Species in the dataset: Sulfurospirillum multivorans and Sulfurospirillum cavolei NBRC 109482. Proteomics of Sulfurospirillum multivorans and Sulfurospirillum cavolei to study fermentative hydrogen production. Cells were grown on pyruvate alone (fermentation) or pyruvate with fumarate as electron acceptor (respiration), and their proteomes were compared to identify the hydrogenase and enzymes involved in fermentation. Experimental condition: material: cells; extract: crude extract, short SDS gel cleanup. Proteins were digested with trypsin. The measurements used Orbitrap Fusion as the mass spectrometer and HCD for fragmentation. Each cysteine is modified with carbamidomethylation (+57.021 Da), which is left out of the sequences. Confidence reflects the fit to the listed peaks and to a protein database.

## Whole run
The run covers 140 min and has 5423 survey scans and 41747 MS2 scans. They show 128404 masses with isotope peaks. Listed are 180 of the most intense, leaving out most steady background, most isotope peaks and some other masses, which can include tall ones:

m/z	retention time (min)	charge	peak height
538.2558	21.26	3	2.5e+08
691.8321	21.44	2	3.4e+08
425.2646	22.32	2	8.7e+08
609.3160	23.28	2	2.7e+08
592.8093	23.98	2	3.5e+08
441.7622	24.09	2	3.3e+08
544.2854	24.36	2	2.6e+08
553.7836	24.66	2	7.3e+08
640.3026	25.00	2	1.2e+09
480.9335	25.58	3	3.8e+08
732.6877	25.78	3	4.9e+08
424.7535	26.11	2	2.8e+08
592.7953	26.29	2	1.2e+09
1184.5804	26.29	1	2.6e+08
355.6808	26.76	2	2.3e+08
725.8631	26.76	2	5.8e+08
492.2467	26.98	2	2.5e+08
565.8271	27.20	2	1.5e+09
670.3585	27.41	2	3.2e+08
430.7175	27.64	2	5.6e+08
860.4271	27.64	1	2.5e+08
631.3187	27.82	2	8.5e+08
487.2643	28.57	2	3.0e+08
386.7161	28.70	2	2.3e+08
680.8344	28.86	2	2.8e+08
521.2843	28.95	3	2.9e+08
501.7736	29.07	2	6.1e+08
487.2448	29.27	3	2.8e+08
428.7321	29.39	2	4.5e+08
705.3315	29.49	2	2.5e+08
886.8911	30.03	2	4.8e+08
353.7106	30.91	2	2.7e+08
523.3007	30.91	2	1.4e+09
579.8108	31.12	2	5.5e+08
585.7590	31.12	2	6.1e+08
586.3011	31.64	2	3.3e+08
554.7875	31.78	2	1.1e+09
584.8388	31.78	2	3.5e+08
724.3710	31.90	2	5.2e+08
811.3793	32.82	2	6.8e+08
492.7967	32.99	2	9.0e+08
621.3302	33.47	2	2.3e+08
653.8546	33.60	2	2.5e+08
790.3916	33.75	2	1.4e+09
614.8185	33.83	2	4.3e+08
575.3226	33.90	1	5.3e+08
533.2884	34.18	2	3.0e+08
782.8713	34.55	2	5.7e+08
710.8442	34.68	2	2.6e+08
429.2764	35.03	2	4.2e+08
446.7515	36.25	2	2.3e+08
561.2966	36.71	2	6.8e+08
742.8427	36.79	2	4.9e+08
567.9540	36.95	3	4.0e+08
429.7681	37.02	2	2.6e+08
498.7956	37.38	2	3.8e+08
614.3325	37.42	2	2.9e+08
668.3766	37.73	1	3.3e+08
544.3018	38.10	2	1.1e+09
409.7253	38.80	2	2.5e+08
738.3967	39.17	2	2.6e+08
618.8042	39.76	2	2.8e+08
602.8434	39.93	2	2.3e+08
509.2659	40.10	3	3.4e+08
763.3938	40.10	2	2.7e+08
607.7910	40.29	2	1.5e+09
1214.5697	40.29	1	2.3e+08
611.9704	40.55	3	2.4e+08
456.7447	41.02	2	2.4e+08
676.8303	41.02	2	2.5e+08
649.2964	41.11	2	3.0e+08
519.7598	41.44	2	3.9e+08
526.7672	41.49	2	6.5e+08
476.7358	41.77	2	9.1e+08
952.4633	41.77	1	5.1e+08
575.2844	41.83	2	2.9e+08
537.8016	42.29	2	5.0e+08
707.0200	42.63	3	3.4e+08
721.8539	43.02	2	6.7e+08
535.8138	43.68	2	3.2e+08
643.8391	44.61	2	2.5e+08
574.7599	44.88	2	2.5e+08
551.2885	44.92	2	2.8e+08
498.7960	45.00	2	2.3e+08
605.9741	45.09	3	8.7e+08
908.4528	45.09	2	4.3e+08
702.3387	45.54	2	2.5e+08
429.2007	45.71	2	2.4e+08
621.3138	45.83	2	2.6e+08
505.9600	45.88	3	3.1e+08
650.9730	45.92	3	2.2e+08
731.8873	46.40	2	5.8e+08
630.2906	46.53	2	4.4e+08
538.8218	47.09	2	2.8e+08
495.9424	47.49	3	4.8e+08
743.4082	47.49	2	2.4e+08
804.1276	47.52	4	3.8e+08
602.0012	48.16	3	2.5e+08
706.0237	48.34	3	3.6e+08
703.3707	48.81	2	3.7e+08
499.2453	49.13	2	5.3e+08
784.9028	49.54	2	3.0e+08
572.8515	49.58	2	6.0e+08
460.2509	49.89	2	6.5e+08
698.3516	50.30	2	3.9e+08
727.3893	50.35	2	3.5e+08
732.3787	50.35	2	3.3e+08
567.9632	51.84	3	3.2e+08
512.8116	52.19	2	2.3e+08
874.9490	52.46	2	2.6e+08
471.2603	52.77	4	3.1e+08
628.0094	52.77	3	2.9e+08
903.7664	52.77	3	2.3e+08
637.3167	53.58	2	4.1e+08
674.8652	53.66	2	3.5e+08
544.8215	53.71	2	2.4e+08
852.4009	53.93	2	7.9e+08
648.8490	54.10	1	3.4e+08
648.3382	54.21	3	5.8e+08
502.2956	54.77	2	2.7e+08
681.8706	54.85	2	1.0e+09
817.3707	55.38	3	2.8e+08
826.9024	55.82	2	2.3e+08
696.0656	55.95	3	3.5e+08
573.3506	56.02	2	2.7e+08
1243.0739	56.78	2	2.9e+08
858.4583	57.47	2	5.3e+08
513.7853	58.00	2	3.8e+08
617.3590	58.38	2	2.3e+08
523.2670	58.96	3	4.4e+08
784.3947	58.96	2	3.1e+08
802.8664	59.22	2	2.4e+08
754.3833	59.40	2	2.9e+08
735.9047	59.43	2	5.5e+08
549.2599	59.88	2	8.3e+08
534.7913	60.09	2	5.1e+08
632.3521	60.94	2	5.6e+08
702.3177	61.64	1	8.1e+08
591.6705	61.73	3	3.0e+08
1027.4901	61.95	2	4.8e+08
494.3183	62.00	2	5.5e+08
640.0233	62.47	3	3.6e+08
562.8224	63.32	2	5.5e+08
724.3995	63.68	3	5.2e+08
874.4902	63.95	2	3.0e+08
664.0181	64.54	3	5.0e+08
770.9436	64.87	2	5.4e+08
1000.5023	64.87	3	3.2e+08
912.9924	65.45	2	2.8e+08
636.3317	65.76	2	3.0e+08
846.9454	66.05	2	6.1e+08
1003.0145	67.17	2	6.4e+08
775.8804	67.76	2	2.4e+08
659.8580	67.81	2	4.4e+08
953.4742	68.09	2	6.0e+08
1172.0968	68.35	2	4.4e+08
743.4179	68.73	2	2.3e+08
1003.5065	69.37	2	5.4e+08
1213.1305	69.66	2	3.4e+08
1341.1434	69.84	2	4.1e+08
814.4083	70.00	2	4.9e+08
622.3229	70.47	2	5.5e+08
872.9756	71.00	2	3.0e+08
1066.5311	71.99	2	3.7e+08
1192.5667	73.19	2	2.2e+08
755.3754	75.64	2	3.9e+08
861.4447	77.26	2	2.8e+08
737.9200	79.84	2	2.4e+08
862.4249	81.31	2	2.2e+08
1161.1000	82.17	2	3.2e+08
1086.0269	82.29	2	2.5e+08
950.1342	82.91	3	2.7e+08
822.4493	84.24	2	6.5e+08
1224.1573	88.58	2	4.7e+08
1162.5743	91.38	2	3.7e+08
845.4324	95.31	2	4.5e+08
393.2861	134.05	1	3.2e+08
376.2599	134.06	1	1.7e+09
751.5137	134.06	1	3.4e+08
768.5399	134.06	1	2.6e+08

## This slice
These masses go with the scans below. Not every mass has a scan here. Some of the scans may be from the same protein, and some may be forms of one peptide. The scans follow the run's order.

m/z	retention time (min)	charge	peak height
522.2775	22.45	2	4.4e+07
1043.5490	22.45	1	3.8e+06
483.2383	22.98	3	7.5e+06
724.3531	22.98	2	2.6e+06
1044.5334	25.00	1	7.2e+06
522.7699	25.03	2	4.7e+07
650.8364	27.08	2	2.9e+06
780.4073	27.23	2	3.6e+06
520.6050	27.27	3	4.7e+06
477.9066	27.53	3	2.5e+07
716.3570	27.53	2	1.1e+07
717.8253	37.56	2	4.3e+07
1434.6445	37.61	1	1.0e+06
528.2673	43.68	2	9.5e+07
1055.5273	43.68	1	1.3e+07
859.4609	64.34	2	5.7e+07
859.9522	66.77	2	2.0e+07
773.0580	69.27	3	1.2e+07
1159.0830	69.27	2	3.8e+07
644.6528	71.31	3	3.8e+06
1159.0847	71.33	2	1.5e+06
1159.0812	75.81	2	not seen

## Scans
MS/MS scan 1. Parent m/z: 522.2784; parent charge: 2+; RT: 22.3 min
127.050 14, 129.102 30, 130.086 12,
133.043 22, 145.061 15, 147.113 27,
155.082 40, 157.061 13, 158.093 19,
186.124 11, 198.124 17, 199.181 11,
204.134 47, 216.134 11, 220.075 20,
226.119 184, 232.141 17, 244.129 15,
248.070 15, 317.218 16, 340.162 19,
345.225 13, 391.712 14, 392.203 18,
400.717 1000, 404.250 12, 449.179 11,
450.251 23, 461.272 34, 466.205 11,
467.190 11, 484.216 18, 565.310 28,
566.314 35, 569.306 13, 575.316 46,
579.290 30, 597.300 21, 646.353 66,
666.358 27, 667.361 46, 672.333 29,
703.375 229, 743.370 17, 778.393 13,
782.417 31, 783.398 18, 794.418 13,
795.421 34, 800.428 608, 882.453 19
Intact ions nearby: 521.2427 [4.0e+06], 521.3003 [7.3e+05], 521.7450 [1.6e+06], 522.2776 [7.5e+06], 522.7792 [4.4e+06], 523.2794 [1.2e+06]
Putative peptide: GSVPGANGSLGK
Match probability: 99%
Protein: 50S ribosomal protein L3 (SMUL_2703, A0AA86ANU7)
Assigned peaks: 147.113 -> y1 +K, 204.134 -> y2 +G, 317.218 -> y3 +L, 404.250 -> y4 +S, 461.272 -> y5 +G, 575.316 -> y6 +N, 646.353 -> y7 +A, 703.375 -> y8 +G, 800.428 -> y9 +P, 400.717 -> y9^2+, 450.251 -> y10^2+ +V, 145.061 -> b2 +GS, 244.129 -> b3 +V, 129.102 -> y1-18, 130.086 -> y1-17, 186.124 -> y2-18, 782.417 -> y9-18, 783.398 -> y9-17, 391.712 -> y9-18^2+, 392.203 -> y9-17^2+, 127.050 -> b2-18, 226.119 -> b3-18, 216.134 -> a3, 155.082 -> internal-PG, 340.162 -> internal-PGAN, 484.216 -> internal-PGANGS

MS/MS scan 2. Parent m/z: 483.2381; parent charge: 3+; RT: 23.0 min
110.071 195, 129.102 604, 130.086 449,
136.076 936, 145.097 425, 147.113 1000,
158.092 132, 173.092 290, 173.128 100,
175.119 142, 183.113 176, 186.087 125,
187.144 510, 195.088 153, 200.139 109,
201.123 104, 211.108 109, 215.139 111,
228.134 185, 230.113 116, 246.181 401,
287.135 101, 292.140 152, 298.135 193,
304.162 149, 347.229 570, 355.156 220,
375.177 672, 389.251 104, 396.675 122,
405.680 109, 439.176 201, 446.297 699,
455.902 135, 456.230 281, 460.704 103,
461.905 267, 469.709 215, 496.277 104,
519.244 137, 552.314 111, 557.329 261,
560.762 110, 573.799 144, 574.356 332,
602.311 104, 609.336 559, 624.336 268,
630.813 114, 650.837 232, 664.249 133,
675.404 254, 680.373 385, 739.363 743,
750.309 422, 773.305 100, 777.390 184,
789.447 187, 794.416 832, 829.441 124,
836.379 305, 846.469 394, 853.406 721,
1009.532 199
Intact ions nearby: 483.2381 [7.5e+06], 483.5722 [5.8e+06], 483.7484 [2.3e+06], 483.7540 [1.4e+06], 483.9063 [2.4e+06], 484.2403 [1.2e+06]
Putative peptide: M(+15.99)PGHYGNTQVTVK
Match probability: 99%
Protein: 50S ribosomal protein L3 (SMUL_2703, A0AA86ANU7)
Assigned peaks: 147.113 -> y1 +K, 246.181 -> y2 +V, 347.229 -> y3 +T, 446.297 -> y4 +V, 574.356 -> y5 +Q, 675.404 -> y6 +T, 789.447 -> y7 +N, 846.469 -> y8 +G, 1009.532 -> y9 +Y, 573.799 -> y10^2+ +H, 602.311 -> y11^2+ +G, 650.837 -> y12^2+ +P, 439.176 -> b4, 773.305 -> b7 +YGN, 129.102 -> y1-18, 130.086 -> y1-17, 215.139 -> y4-17^2+, 557.329 -> y5-17, 829.441 -> y8-17, 375.177 -> b4-64, 461.905 -> precursor-64^3+, 292.140 -> internal-PGH, 110.071 -> H immonium, 136.076 -> Y immonium
Probable second peptide in the scan: TANAGYLTR, charge 2, m/z 483.75; its peaks: 173.092 -> b2, 175.119 -> y1, 287.135 -> b3, 389.251 -> y3, 552.314 -> y4, 609.336 -> y5, 680.373 -> y6, 794.416 -> y7

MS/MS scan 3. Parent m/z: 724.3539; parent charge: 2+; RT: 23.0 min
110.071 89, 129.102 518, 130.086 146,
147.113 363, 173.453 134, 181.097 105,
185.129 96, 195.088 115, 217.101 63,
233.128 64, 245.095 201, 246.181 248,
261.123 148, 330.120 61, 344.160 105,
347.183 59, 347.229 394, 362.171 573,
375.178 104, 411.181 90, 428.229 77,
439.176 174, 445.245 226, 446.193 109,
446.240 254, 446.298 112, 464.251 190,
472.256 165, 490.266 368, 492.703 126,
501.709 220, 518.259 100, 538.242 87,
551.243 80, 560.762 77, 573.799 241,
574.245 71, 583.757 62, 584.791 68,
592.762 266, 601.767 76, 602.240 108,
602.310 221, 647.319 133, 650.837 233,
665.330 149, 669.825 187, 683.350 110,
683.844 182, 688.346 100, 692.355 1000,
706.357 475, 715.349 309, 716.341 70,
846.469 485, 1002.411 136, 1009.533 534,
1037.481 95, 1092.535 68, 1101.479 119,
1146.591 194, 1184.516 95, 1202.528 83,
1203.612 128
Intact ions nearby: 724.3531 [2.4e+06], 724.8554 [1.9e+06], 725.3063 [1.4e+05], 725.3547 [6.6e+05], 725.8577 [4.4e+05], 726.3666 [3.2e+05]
Same neutral mass as scan 2, in a different charge state and at about the same time. Shared peaks include that scan's y2, y3, y4, y8, y9, y10^2+, y11^2+ and y12^2+.
Putative peptide: M(+15.99)PGHYGNTQVTVK
Match probability: 99%
Protein: 50S ribosomal protein L3 (SMUL_2703, A0AA86ANU7)
Assigned peaks: 147.113 -> y1 +K, 246.181 -> y2 +V, 347.229 -> y3 +T, 446.298 -> y4 +V, 846.469 -> y8, 1009.533 -> y9 +Y, 1146.591 -> y10 +H, 573.799 -> y10^2+, 1203.612 -> y11 +G, 602.310 -> y11^2+, 650.837 -> y12^2+ +P, 245.095 -> b2 +M(+15.99)P, 439.176 -> b4 +GH, 602.240 -> b5 +Y, 1002.411 -> b9, 501.709 -> b9^2+, 1101.479 -> b10 +V, 551.243 -> b10^2+, 1202.528 -> b11 +T, 601.767 -> b11^2+, 129.102 -> y1-18, 130.086 -> y1-17, 181.097 -> b2-64, 375.178 -> b4-64, 538.242 -> b5-64, 492.703 -> b9-18^2+, 1037.481 -> b10-64, 1184.516 -> b11-18, 592.762 -> b11-18^2+, 217.101 -> a2, 411.181 -> a4, 574.245 -> a5, 692.355 -> precursor-64^2+, 715.349 -> precursor-18^2+, 195.088 -> internal-GH, 110.071 -> H immonium

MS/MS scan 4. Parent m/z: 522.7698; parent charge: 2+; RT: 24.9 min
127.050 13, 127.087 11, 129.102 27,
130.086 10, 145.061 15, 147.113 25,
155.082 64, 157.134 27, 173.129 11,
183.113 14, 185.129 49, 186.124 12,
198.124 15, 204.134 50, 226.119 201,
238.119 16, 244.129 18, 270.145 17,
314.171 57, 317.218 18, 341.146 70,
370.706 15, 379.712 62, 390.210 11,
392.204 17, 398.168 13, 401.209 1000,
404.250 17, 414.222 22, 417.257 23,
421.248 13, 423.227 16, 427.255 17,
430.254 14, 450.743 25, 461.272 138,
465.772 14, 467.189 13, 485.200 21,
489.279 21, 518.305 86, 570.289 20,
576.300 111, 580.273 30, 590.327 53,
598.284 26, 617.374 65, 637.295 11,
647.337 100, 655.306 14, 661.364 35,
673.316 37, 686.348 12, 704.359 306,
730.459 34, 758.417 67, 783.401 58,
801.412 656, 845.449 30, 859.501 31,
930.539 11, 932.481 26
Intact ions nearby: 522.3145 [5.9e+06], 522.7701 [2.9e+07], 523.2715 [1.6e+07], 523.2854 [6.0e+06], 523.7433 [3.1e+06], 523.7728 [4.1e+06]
Compared with scan 1, the neutral mass is about 0.98 Da heavier. Shared peaks include that scan's b2, b3, y1, y2, y3, y4 and y5. Shifted by that mass, divided by the ion's charge: that scan's y6 to 576.300, y7 to 647.337, y8 to 704.359, y9 to 801.412, y9^2+ to 401.209.
Putative peptide: GSVPGAN(+0.98)GSLGK
Match probability: 99%
Protein: 50S ribosomal protein L3 (SMUL_2703, A0AA86ANU7)
Assigned peaks: 147.113 -> y1 +K, 204.134 -> y2 +G, 317.218 -> y3 +L, 404.250 -> y4 +S, 461.272 -> y5 +G, 576.300 -> y6 +N(+0.98), 647.337 -> y7 +A, 704.359 -> y8 +G, 801.412 -> y9 +P, 401.209 -> y9^2+, 450.743 -> y10^2+ +V, 145.061 -> b2 +GS, 244.129 -> b3 +V, 129.102 -> y1-18, 130.086 -> y1-17, 186.124 -> y2-18, 686.348 -> y8-18, 783.401 -> y9-18, 392.204 -> y9-18^2+, 127.050 -> b2-18, 226.119 -> b3-18, 127.087 -> internal-PG-28, 155.082 -> internal-PG, 341.146 -> internal-PGAN(+0.98), 398.168 -> internal-PGAN(+0.98)G, 485.200 -> internal-PGAN(+0.98)GS

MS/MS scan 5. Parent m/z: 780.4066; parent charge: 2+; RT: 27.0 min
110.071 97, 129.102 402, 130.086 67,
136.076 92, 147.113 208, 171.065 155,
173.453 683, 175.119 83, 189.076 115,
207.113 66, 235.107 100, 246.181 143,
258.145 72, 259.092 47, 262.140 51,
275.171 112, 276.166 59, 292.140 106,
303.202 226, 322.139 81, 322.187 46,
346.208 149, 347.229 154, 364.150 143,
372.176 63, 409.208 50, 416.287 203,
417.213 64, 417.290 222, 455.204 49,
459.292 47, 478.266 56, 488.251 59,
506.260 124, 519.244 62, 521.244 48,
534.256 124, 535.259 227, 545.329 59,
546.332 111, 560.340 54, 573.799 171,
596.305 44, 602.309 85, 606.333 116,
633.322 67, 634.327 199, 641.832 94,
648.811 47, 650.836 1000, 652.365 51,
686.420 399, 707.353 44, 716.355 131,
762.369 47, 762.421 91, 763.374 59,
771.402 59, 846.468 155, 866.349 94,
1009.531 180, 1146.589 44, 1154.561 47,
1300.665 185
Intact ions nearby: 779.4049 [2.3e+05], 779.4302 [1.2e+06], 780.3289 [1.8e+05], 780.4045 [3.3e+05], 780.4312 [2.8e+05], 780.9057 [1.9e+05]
Compared with scan 3, this peptide measures about 112.11 Da heavier. Shared peaks include that scan's y2, y3, y8, y9, y10, y10^2+, y11^2+ and y12^2+.
Putative peptide: KMPGHYGNTQVTVK
Match probability: 99%
Protein: 50S ribosomal protein L3 (SMUL_2703, A0AA86ANU7)
Assigned peaks: 147.113 -> y1 +K, 246.181 -> y2 +V, 347.229 -> y3 +T, 846.468 -> y8, 1009.531 -> y9 +Y, 1146.589 -> y10 +H, 573.799 -> y10^2+, 602.309 -> y11^2+ +G, 1300.665 -> y12 +P, 650.836 -> y12^2+, 716.355 -> y13^2+ +M, 707.353 -> b13^2+, 129.102 -> y1-18, 130.086 -> y1-17, 641.832 -> y12-18^2+, 648.811 -> b12-18^2+, 771.402 -> precursor-18^2+, 292.140 -> internal-PGH, 455.204 -> internal-PGHY, 110.071 -> H immonium, 136.076 -> Y immonium

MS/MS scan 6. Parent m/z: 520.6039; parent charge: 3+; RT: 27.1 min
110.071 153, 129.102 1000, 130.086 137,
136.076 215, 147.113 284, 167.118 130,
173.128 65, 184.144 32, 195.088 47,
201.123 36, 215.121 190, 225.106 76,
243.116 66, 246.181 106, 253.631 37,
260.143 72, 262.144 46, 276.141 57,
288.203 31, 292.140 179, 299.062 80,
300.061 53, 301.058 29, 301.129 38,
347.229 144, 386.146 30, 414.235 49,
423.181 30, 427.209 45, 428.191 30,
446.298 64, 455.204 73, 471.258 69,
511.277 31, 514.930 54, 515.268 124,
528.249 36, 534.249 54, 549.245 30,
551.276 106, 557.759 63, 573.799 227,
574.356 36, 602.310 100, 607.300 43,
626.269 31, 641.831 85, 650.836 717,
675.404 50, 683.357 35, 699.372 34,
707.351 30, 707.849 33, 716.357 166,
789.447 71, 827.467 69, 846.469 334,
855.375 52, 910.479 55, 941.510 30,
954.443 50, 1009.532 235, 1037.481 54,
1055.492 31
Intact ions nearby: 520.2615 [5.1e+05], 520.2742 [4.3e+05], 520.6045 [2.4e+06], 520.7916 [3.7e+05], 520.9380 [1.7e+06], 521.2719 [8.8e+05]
The same neutral mass as scan 5, in a different charge state and at about the same time. The peaks in common include scan 5's y2, y3, y8, y9, y10^2+, y11^2+, y12^2+ and y13^2+.
Putative peptide: KMPGHYGNTQVTVK
Match probability: 99%
Protein: 50S ribosomal protein L3 (SMUL_2703, A0AA86ANU7)
Assigned peaks: 147.113 -> y1 +K, 246.181 -> y2 +V, 347.229 -> y3 +T, 446.298 -> y4 +V, 574.356 -> y5 +Q, 675.404 -> y6 +T, 789.447 -> y7 +N, 846.469 -> y8 +G, 1009.532 -> y9 +Y, 573.799 -> y10^2+ +H, 602.310 -> y11^2+ +G, 650.836 -> y12^2+ +P, 716.357 -> y13^2+ +M, 260.143 -> b2 +KM, 551.276 -> b5 +PGH, 276.141 -> b5^2+, 557.759 -> b10^2+, 707.351 -> b13^2+ +VTV, 129.102 -> y1-18, 130.086 -> y1-17, 641.831 -> y12-18^2+, 707.849 -> y13-17^2+, 243.116 -> b2-17, 534.249 -> b5-17, 549.245 -> b10-17^2+, 514.930 -> precursor-17^3+, 173.128 -> internal-VT-28, 195.088 -> internal-GH, 201.123 -> internal-VT, 292.140 -> internal-PGH, 301.129 -> internal-HY, 423.181 -> internal-MPGH, 455.204 -> internal-PGHY, 626.269 -> internal-PGHYGN, 110.071 -> H immonium, 136.076 -> Y immonium
Probable second peptide in the scan: VNKEYFLK, charge 2, m/z 520.79; its peaks: 471.258 -> b4, 699.372 -> y5, 827.467 -> y6, 941.510 -> y7

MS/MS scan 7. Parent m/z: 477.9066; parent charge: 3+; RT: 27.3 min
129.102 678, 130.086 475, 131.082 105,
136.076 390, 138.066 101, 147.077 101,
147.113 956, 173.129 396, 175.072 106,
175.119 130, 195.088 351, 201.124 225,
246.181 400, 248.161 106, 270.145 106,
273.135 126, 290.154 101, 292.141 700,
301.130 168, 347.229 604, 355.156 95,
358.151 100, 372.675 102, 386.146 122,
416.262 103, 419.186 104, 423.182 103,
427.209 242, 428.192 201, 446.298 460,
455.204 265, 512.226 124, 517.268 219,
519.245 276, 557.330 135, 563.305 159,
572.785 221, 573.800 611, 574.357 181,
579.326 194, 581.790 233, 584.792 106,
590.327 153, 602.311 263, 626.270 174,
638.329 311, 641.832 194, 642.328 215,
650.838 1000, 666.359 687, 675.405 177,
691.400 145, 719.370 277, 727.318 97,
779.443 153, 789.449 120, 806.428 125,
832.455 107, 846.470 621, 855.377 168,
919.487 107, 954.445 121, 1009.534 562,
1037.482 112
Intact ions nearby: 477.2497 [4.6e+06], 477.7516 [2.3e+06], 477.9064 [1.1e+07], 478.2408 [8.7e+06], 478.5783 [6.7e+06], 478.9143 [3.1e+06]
Against scan 2, this peptide measures about 15.99 Da lighter. Shared peaks include that scan's y5, y6, y7, y8, y9, y10^2+, y11^2+ and y12^2+. Shifted by that mass: scan 2's b4 to 423.182.
Putative peptide: MPGHYGNTQVTVK
Match probability: 99%
Protein: 50S ribosomal protein L3 (SMUL_2703, A0AA86ANU7)
Assigned peaks: 147.113 -> y1 +K, 246.181 -> y2 +V, 347.229 -> y3 +T, 446.298 -> y4 +V, 574.357 -> y5 +Q, 675.405 -> y6 +T, 789.449 -> y7 +N, 846.470 -> y8 +G, 1009.534 -> y9 +Y, 573.800 -> y10^2+ +H, 602.311 -> y11^2+ +G, 650.838 -> y12^2+ +P, 423.182 -> b4, 129.102 -> y1-18, 130.086 -> y1-17, 557.330 -> y5-17, 641.832 -> y12-18^2+, 642.328 -> y12-17^2+, 173.129 -> internal-VT-28, 195.088 -> internal-GH, 201.124 -> internal-VT, 273.135 -> internal-HY-28, 292.141 -> internal-PGH, 301.130 -> internal-HY, 358.151 -> internal-GHY, 455.204 -> internal-PGHY, 512.226 -> internal-PGHYG, 626.270 -> internal-PGHYGN, 136.076 -> Y immonium
Probable second peptide in the scan: ASLENSLEETKGR, charge 3, m/z 478.58; its peaks: 175.119 -> y1, 590.327 -> y5, 719.370 -> y6, 832.455 -> y7, 919.487 -> y8

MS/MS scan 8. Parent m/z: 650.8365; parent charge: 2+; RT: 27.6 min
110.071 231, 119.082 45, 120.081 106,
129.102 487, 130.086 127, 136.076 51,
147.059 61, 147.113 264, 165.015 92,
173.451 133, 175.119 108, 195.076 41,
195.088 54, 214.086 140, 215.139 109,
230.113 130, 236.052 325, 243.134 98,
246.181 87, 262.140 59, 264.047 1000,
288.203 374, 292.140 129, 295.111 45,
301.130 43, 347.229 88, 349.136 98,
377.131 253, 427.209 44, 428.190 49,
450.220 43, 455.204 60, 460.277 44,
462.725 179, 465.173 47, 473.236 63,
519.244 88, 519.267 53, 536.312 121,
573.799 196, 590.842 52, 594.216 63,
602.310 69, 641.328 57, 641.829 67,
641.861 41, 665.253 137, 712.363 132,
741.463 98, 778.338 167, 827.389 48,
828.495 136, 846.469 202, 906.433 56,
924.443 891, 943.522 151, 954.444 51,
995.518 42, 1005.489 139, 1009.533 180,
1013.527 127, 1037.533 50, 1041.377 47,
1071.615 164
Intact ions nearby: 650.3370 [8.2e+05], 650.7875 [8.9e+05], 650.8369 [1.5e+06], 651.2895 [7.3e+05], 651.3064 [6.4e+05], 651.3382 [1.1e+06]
Relative to scan 7, the neutral mass is about 131.04 Da lighter. Shared peaks include that scan's y1, y2, y3, y8, y9, y10^2+ and y11^2+. Moved by the same mass: that scan's b4 to 292.140 (b3 here).
Putative peptide: PGHYGNTQVTVK
Match probability: 99%
Protein: 50S ribosomal protein L3 (SMUL_2703, A0AA86ANU7)
Assigned peaks: 147.113 -> y1 +K, 246.181 -> y2 +V, 347.229 -> y3 +T, 846.469 -> y8, 1009.533 -> y9 +Y, 573.799 -> y10^2+ +H, 602.310 -> y11^2+ +G, 292.140 -> b3 +PGH, 455.204 -> b4 +Y, 428.190 -> b8^2+, 954.444 -> b9 +V, 129.102 -> y1-18, 130.086 -> y1-17, 519.244 -> b10-18^2+, 427.209 -> a4, 641.829 -> precursor-18^2+, 110.071 -> H immonium, 136.076 -> Y immonium

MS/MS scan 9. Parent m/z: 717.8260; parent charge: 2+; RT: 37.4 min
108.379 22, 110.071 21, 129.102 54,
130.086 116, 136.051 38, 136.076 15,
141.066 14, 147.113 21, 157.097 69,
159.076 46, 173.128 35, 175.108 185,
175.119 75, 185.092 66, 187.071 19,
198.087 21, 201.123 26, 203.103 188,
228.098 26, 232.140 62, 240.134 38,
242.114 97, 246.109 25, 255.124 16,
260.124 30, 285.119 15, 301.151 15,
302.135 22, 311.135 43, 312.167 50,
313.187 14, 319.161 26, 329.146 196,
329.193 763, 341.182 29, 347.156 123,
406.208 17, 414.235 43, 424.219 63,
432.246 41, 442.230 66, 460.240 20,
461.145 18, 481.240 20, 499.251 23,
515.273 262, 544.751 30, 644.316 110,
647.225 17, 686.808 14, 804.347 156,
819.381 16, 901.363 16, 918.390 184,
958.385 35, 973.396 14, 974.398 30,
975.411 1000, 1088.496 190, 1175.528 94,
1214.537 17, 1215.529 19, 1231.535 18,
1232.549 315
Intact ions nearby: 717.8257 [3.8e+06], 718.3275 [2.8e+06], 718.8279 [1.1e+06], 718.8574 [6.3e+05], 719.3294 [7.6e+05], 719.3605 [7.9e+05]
Putative peptide: TTGSIGNCEWPGR
Match probability: 99%
Protein: 50S ribosomal protein L3 (SMUL_2703, A0AA86ANU7)
Assigned peaks: 175.119 -> y1 +R, 232.140 -> y2 +G, 329.193 -> y3 +P, 515.273 -> y4 +W, 644.316 -> y5 +E, 804.347 -> y6 +C, 918.390 -> y7 +N, 975.411 -> y8 +G, 1088.496 -> y9 +I, 544.751 -> y9^2+, 1175.528 -> y10 +S, 1232.549 -> y11 +G, 203.103 -> b2 +TT, 260.124 -> b3 +G, 347.156 -> b4 +S, 460.240 -> b5 +I, 312.167 -> y3-17, 901.363 -> y7-17, 958.385 -> y8-17, 1214.537 -> y11-18, 1215.529 -> y11-17, 185.092 -> b2-18, 242.114 -> b3-18, 329.146 -> b4-18, 442.230 -> b5-18, 499.251 -> b6-18, 175.108 -> a2, 319.161 -> a4, 432.246 -> a5, 141.066 -> internal-TG-18, 159.076 -> internal-TG, 173.128 -> internal-SI-28, 201.123 -> internal-SI, 228.098 -> internal-TGS-18, 246.109 -> internal-TGS, 461.145 -> internal-GNCE

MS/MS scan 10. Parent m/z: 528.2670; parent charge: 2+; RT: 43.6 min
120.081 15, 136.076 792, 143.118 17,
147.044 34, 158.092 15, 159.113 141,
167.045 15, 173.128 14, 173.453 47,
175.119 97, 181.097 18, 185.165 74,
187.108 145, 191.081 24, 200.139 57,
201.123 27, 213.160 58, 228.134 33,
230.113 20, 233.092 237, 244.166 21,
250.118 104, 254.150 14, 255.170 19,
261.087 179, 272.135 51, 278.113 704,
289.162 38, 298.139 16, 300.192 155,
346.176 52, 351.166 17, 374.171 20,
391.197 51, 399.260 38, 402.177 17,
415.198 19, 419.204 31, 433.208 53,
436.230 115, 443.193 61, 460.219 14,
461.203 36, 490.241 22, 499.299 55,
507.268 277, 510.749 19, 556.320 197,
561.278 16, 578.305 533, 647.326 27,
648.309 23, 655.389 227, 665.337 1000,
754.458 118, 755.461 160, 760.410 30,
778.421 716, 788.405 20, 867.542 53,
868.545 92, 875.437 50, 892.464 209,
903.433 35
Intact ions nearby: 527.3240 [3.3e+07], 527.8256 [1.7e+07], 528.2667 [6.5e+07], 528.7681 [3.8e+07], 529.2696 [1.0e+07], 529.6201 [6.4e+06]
Putative peptide: YNLSAAFNR
Match probability: 99%
Protein: 50S ribosomal protein L3 (SMUL_2703, A0AA86ANU7)
Assigned peaks: 175.119 -> y1 +R, 289.162 -> y2 +N, 436.230 -> y3 +F, 507.268 -> y4 +A, 578.305 -> y5 +A, 665.337 -> y6 +S, 778.421 -> y7 +L, 892.464 -> y8 +N, 278.113 -> b2 +YN, 391.197 -> b3 +L, 158.092 -> y1-17, 272.135 -> y2-17, 419.204 -> y3-17, 490.241 -> y4-17, 561.278 -> y5-17, 647.326 -> y6-18, 648.309 -> y6-17, 760.410 -> y7-18, 875.437 -> y8-17, 261.087 -> b2-17, 374.171 -> b3-17, 460.219 -> b4-18, 461.203 -> b4-17, 250.118 -> a2, 173.128 -> internal-LS-28, 200.139 -> internal-NL-28, 201.123 -> internal-LS, 228.134 -> internal-NL, 230.113 -> internal-SAA, 120.081 -> F immonium, 136.076 -> Y immonium
Probable second peptide in the scan: SVIVVGPNLR, charge 2, m/z 527.32; its peaks: 187.108 -> b2, 300.192 -> b3, 399.260 -> b4, 499.299 -> y4, 556.320 -> y5, 655.389 -> y6, 754.458 -> y7, 867.542 -> y8

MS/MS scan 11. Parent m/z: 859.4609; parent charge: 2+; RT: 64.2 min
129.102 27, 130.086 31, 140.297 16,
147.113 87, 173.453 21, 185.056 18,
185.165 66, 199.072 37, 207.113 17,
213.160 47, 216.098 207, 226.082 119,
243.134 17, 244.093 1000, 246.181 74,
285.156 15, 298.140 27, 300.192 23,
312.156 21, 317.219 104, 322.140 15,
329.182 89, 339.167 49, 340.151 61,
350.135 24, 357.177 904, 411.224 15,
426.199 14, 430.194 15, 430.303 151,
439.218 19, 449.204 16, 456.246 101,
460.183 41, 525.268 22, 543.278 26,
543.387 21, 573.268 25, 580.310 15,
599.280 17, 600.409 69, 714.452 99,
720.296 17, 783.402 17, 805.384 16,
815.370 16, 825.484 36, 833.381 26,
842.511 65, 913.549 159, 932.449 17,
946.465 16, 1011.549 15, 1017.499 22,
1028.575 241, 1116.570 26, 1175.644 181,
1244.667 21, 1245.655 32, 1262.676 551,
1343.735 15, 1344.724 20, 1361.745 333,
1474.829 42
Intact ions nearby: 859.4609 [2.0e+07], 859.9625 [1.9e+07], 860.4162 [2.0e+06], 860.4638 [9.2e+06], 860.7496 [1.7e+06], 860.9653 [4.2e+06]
Putative peptide: NEIVSFDAQNGILAVK
Match probability: 99%
Protein: 50S ribosomal protein L3 (SMUL_2703, A0AA86ANU7)
Assigned peaks: 147.113 -> y1 +K, 246.181 -> y2 +V, 317.219 -> y3 +A, 430.303 -> y4 +L, 543.387 -> y5 +I, 600.409 -> y6 +G, 714.452 -> y7 +N, 842.511 -> y8 +Q, 913.549 -> y9 +A, 1028.575 -> y10 +D, 1175.644 -> y11 +F, 1262.676 -> y12 +S, 1361.745 -> y13 +V, 1474.829 -> y14 +I, 244.093 -> b2 +NE, 357.177 -> b3 +I, 456.246 -> b4 +V, 543.278 -> b5 +S, 129.102 -> y1-18, 130.086 -> y1-17, 300.192 -> y3-17, 825.484 -> y8-17, 1011.549 -> y10-17, 1244.667 -> y12-18, 1245.655 -> y12-17, 1343.735 -> y13-18, 1344.724 -> y13-17, 226.082 -> b2-18, 339.167 -> b3-18, 340.151 -> b3-17, 439.218 -> b4-17, 525.268 -> b5-18, 216.098 -> a2, 329.182 -> a3, 185.165 -> internal-IV-28, 213.160 -> internal-IV, 243.134 -> internal-EI, 285.156 -> internal-NGI, 350.135 -> internal-SFD, 449.204 -> internal-VSFD

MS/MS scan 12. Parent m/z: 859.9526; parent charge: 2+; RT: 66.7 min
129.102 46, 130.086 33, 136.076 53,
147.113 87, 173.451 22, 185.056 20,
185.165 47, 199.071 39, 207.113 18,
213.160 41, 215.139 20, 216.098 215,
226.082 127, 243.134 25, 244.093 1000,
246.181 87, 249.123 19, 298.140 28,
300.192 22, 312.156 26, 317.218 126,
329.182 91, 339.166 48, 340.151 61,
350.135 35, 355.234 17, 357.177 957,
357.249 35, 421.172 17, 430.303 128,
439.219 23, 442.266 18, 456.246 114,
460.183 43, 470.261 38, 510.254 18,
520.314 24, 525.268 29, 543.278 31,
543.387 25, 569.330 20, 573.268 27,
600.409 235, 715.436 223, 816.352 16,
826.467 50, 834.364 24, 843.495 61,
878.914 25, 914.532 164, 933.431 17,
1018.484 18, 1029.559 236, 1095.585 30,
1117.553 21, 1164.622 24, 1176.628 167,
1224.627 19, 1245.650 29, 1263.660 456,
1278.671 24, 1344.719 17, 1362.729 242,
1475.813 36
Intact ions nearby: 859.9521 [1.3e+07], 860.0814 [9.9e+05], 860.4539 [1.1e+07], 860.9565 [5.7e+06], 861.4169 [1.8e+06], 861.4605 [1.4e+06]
Relative to scan 11, this peptide measures about 0.98 Da heavier. Shared peaks include scan 11's b4, b5, y1, y2, y3, y4, y5 and y6. Moved by the same mass: scan 11's y7 to 715.436, y8 to 843.495, y9 to 914.532, y10 to 1029.559, y11 to 1176.628.
Putative peptide: NEIVSFDAQN(+0.98)GILAVK
Match probability: 99%
Protein: 50S ribosomal protein L3 (SMUL_2703, A0AA86ANU7)
Assigned peaks: 147.113 -> y1 +K, 246.181 -> y2 +V, 317.218 -> y3 +A, 430.303 -> y4 +L, 543.387 -> y5 +I, 600.409 -> y6 +G, 715.436 -> y7 +N(+0.98), 843.495 -> y8 +Q, 914.532 -> y9 +A, 1029.559 -> y10 +D, 1176.628 -> y11 +F, 1263.660 -> y12 +S, 1362.729 -> y13 +V, 1475.813 -> y14 +I, 244.093 -> b2 +NE, 357.177 -> b3 +I, 456.246 -> b4 +V, 543.278 -> b5 +S, 129.102 -> y1-18, 130.086 -> y1-17, 300.192 -> y3-17, 826.467 -> y8-17, 1245.650 -> y12-18, 1344.719 -> y13-18, 226.082 -> b2-18, 339.166 -> b3-18, 340.151 -> b3-17, 439.219 -> b4-17, 525.268 -> b5-18, 216.098 -> a2, 329.182 -> a3, 185.165 -> internal-IV-28, 213.160 -> internal-IV, 215.139 -> internal-EI-28, 243.134 -> internal-EI, 350.135 -> internal-SFD, 355.234 -> internal-GILA, 421.172 -> internal-SFDA

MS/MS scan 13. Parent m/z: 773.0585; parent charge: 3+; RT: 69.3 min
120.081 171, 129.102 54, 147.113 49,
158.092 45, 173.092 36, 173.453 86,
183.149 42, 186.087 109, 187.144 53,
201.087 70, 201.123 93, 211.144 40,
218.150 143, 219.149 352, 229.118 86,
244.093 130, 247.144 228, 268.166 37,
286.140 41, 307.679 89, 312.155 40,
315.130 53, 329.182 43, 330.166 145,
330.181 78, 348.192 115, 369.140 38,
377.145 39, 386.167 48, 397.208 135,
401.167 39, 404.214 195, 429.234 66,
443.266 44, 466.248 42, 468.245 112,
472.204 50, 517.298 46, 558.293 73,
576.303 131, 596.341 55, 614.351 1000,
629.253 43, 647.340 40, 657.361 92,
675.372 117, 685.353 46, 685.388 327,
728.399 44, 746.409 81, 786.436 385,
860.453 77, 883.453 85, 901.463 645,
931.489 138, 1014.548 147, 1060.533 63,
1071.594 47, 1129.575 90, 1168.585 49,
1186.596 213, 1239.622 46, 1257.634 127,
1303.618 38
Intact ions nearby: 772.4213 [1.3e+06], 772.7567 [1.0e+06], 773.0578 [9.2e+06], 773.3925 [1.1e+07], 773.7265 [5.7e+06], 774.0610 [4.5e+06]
Putative peptide: FVTLDVANAEAGDLDTAPLGEAK
Match probability: 99%
Protein: 50S ribosomal protein L3 (SMUL_2703, A0AA86ANU7)
Assigned peaks: 147.113 -> y1 +K, 218.150 -> y2 +A, 404.214 -> y4 +GE, 517.298 -> y5 +L, 614.351 -> y6 +P, 307.679 -> y6^2+, 685.388 -> y7 +A, 786.436 -> y8 +T, 901.463 -> y9 +D, 1014.548 -> y10 +L, 1129.575 -> y11 +D, 1186.596 -> y12 +G, 1257.634 -> y13 +A, 247.144 -> b2 +FV, 348.192 -> b3 +T, 576.303 -> b5 +LD, 675.372 -> b6 +V, 746.409 -> b7 +A, 860.453 -> b8 +N, 931.489 -> b9 +A, 1060.533 -> b10 +E, 1303.618 -> b13 +AGD, 129.102 -> y1-18, 201.123 -> y2-17, 329.182 -> y3-18, 330.166 -> y3-17, 596.341 -> y6-18, 883.453 -> y9-18, 1168.585 -> y12-18, 1239.622 -> y13-18, 330.181 -> b3-18, 443.266 -> b4-18, 558.293 -> b5-18, 657.361 -> b6-18, 728.399 -> b7-18, 219.149 -> a2, 158.092 -> internal-AN-28, 173.092 -> internal-TA, 183.149 -> internal-PL-28, 186.087 -> internal-AN, 201.087 -> internal-AE, 211.144 -> internal-PL, 229.118 -> internal-LD, 244.093 -> internal-AGD, 268.166 -> internal-PLG, 286.140 -> internal-DVA, 315.130 -> internal-NAE, 386.167 -> internal-ANAE, 397.208 -> internal-PLGE, 401.167 -> internal-GDLD, 429.234 -> internal-VTLD, 468.245 -> internal-PLGEA, 120.081 -> F immonium

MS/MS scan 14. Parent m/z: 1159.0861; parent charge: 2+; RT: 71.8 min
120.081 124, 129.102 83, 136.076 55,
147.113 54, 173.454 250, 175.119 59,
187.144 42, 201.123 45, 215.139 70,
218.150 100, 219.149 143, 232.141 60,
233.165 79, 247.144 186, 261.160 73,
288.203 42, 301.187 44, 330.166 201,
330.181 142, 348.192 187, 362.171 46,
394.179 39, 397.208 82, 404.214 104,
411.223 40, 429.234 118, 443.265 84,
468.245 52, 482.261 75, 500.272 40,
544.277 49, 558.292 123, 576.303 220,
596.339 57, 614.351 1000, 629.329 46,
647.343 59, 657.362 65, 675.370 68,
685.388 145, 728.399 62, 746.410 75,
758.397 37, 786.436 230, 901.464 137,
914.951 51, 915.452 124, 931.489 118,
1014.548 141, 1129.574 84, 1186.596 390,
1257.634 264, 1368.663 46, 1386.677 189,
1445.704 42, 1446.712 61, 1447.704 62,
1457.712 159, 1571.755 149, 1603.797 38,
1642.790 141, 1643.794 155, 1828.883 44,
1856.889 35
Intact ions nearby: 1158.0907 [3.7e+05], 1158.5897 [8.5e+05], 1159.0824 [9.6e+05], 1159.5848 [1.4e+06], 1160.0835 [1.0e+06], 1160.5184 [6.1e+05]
Same neutral mass as scan 13, at another charge, but 2 min later. The peaks in common include that scan's y6, y7, y8, y9, y10, y11, y12 and y13.
Putative peptide: FVTLDVANAEAGDLDTAPLGEAK
Match probability: 99%
Protein: 50S ribosomal protein L3 (SMUL_2703, A0AA86ANU7)
Assigned peaks: 147.113 -> y1 +K, 218.150 -> y2 +A, 404.214 -> y4 +GE, 614.351 -> y6 +PL, 685.388 -> y7 +A, 786.436 -> y8 +T, 901.464 -> y9 +D, 1014.548 -> y10 +L, 1129.574 -> y11 +D, 1186.596 -> y12 +G, 1257.634 -> y13 +A, 1386.677 -> y14 +E, 1457.712 -> y15 +A, 1571.755 -> y16 +N, 1642.790 -> y17 +A, 1856.889 -> y19 +DV, 247.144 -> b2 +FV, 348.192 -> b3 +T, 576.303 -> b5 +LD, 675.370 -> b6 +V, 746.410 -> b7 +A, 931.489 -> b9 +NA, 129.102 -> y1-18, 201.123 -> y2-17, 330.166 -> y3-17, 500.272 -> y5-17, 596.339 -> y6-18, 1368.663 -> y14-18, 330.181 -> b3-18, 443.265 -> b4-18, 558.292 -> b5-18, 657.362 -> b6-18, 728.399 -> b7-18, 219.149 -> a2, 187.144 -> internal-TL-28, 215.139 -> internal-TL, 397.208 -> internal-PLGE, 429.234 -> internal-VTLD, 468.245 -> internal-PLGEA, 120.081 -> F immonium, 1643.794 -> y17 isotope

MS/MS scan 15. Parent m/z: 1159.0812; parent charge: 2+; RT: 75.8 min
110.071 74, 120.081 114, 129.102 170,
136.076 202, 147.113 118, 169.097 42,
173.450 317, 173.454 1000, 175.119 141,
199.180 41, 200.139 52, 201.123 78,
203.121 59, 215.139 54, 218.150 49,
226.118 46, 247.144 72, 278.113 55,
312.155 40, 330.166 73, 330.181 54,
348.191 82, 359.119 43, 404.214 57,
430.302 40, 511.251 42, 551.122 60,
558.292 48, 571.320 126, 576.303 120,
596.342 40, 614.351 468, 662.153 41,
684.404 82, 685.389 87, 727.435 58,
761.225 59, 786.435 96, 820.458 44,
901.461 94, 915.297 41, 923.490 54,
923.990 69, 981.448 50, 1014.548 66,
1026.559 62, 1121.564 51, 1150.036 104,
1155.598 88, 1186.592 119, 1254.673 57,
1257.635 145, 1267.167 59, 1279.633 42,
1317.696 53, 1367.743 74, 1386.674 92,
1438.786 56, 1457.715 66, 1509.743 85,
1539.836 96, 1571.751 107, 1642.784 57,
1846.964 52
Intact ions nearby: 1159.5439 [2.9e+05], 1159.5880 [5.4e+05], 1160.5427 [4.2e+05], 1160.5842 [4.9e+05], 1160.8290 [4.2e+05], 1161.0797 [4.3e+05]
Same neutral mass as scan 13, at another charge, but 6 min later. Shared peaks include that scan's y4, y6, y7, y8, y9, y10, y12 and y13.
Putative peptide: FVTLDVANAEAGDLDTAPLGEAK
Match probability: 99%
Protein: 50S ribosomal protein L3 (SMUL_2703, A0AA86ANU7)
Assigned peaks: 147.113 -> y1 +K, 218.150 -> y2 +A, 404.214 -> y4 +GE, 614.351 -> y6 +PL, 685.389 -> y7 +A, 786.435 -> y8 +T, 901.461 -> y9 +D, 1014.548 -> y10 +L, 1186.592 -> y12 +GD, 1257.635 -> y13 +A, 1386.674 -> y14 +E, 1457.715 -> y15 +A, 1571.751 -> y16 +N, 1642.784 -> y17 +A, 247.144 -> b2 +FV, 348.191 -> b3 +T, 576.303 -> b5 +LD, 129.102 -> y1-18, 200.139 -> y2-18, 201.123 -> y2-17, 330.166 -> y3-17, 596.342 -> y6-18, 330.181 -> b3-18, 558.292 -> b5-18, 120.081 -> F immonium

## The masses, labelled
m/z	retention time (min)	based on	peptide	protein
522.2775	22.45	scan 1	GSVPGANGSLGK	50S ribosomal protein L3 (A0AA86ANU7)
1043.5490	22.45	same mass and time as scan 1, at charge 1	GSVPGANGSLGK	50S ribosomal protein L3 (A0AA86ANU7)
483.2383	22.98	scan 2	M(+15.99)PGHYGNTQVTVK	50S ribosomal protein L3 (A0AA86ANU7)
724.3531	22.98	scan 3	M(+15.99)PGHYGNTQVTVK	50S ribosomal protein L3 (A0AA86ANU7)
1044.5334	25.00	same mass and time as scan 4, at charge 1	GSVPGAN(+0.98)GSLGK	50S ribosomal protein L3 (A0AA86ANU7)
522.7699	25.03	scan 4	GSVPGAN(+0.98)GSLGK	50S ribosomal protein L3 (A0AA86ANU7)
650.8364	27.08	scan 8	PGHYGNTQVTVK	50S ribosomal protein L3 (A0AA86ANU7)
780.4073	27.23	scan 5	KMPGHYGNTQVTVK	50S ribosomal protein L3 (A0AA86ANU7)
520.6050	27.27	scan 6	KMPGHYGNTQVTVK	50S ribosomal protein L3 (A0AA86ANU7)
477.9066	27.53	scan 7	MPGHYGNTQVTVK	50S ribosomal protein L3 (A0AA86ANU7)
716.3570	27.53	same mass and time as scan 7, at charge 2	MPGHYGNTQVTVK	50S ribosomal protein L3 (A0AA86ANU7)
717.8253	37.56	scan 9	TTGSIGNCEWPGR	50S ribosomal protein L3 (A0AA86ANU7)
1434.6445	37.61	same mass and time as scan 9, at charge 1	TTGSIGNCEWPGR	50S ribosomal protein L3 (A0AA86ANU7)
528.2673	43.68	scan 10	YNLSAAFNR	50S ribosomal protein L3 (A0AA86ANU7)
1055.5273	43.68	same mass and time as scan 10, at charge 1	YNLSAAFNR	50S ribosomal protein L3 (A0AA86ANU7)
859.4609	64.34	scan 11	NEIVSFDAQNGILAVK	50S ribosomal protein L3 (A0AA86ANU7)
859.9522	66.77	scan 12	NEIVSFDAQN(+0.98)GILAVK	50S ribosomal protein L3 (A0AA86ANU7)
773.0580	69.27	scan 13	FVTLDVANAEAGDLDTAPLGEAK	50S ribosomal protein L3 (A0AA86ANU7)
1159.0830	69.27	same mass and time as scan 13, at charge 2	FVTLDVANAEAGDLDTAPLGEAK	50S ribosomal protein L3 (A0AA86ANU7)
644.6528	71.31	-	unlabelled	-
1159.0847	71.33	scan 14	FVTLDVANAEAGDLDTAPLGEAK	50S ribosomal protein L3 (A0AA86ANU7)
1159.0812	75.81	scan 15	FVTLDVANAEAGDLDTAPLGEAK	50S ribosomal protein L3 (A0AA86ANU7)

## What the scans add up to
- Scans 1, 2, 3, 4, 5, 6, 7, 8, 9, 10, 11, 12, 13, 14 and 15: 8 peptides of 50S ribosomal protein L3 (SMUL_2703, A0AA86ANU7). These scans cover residues 61-92, 128-140 and 146-187 of its 192 residues.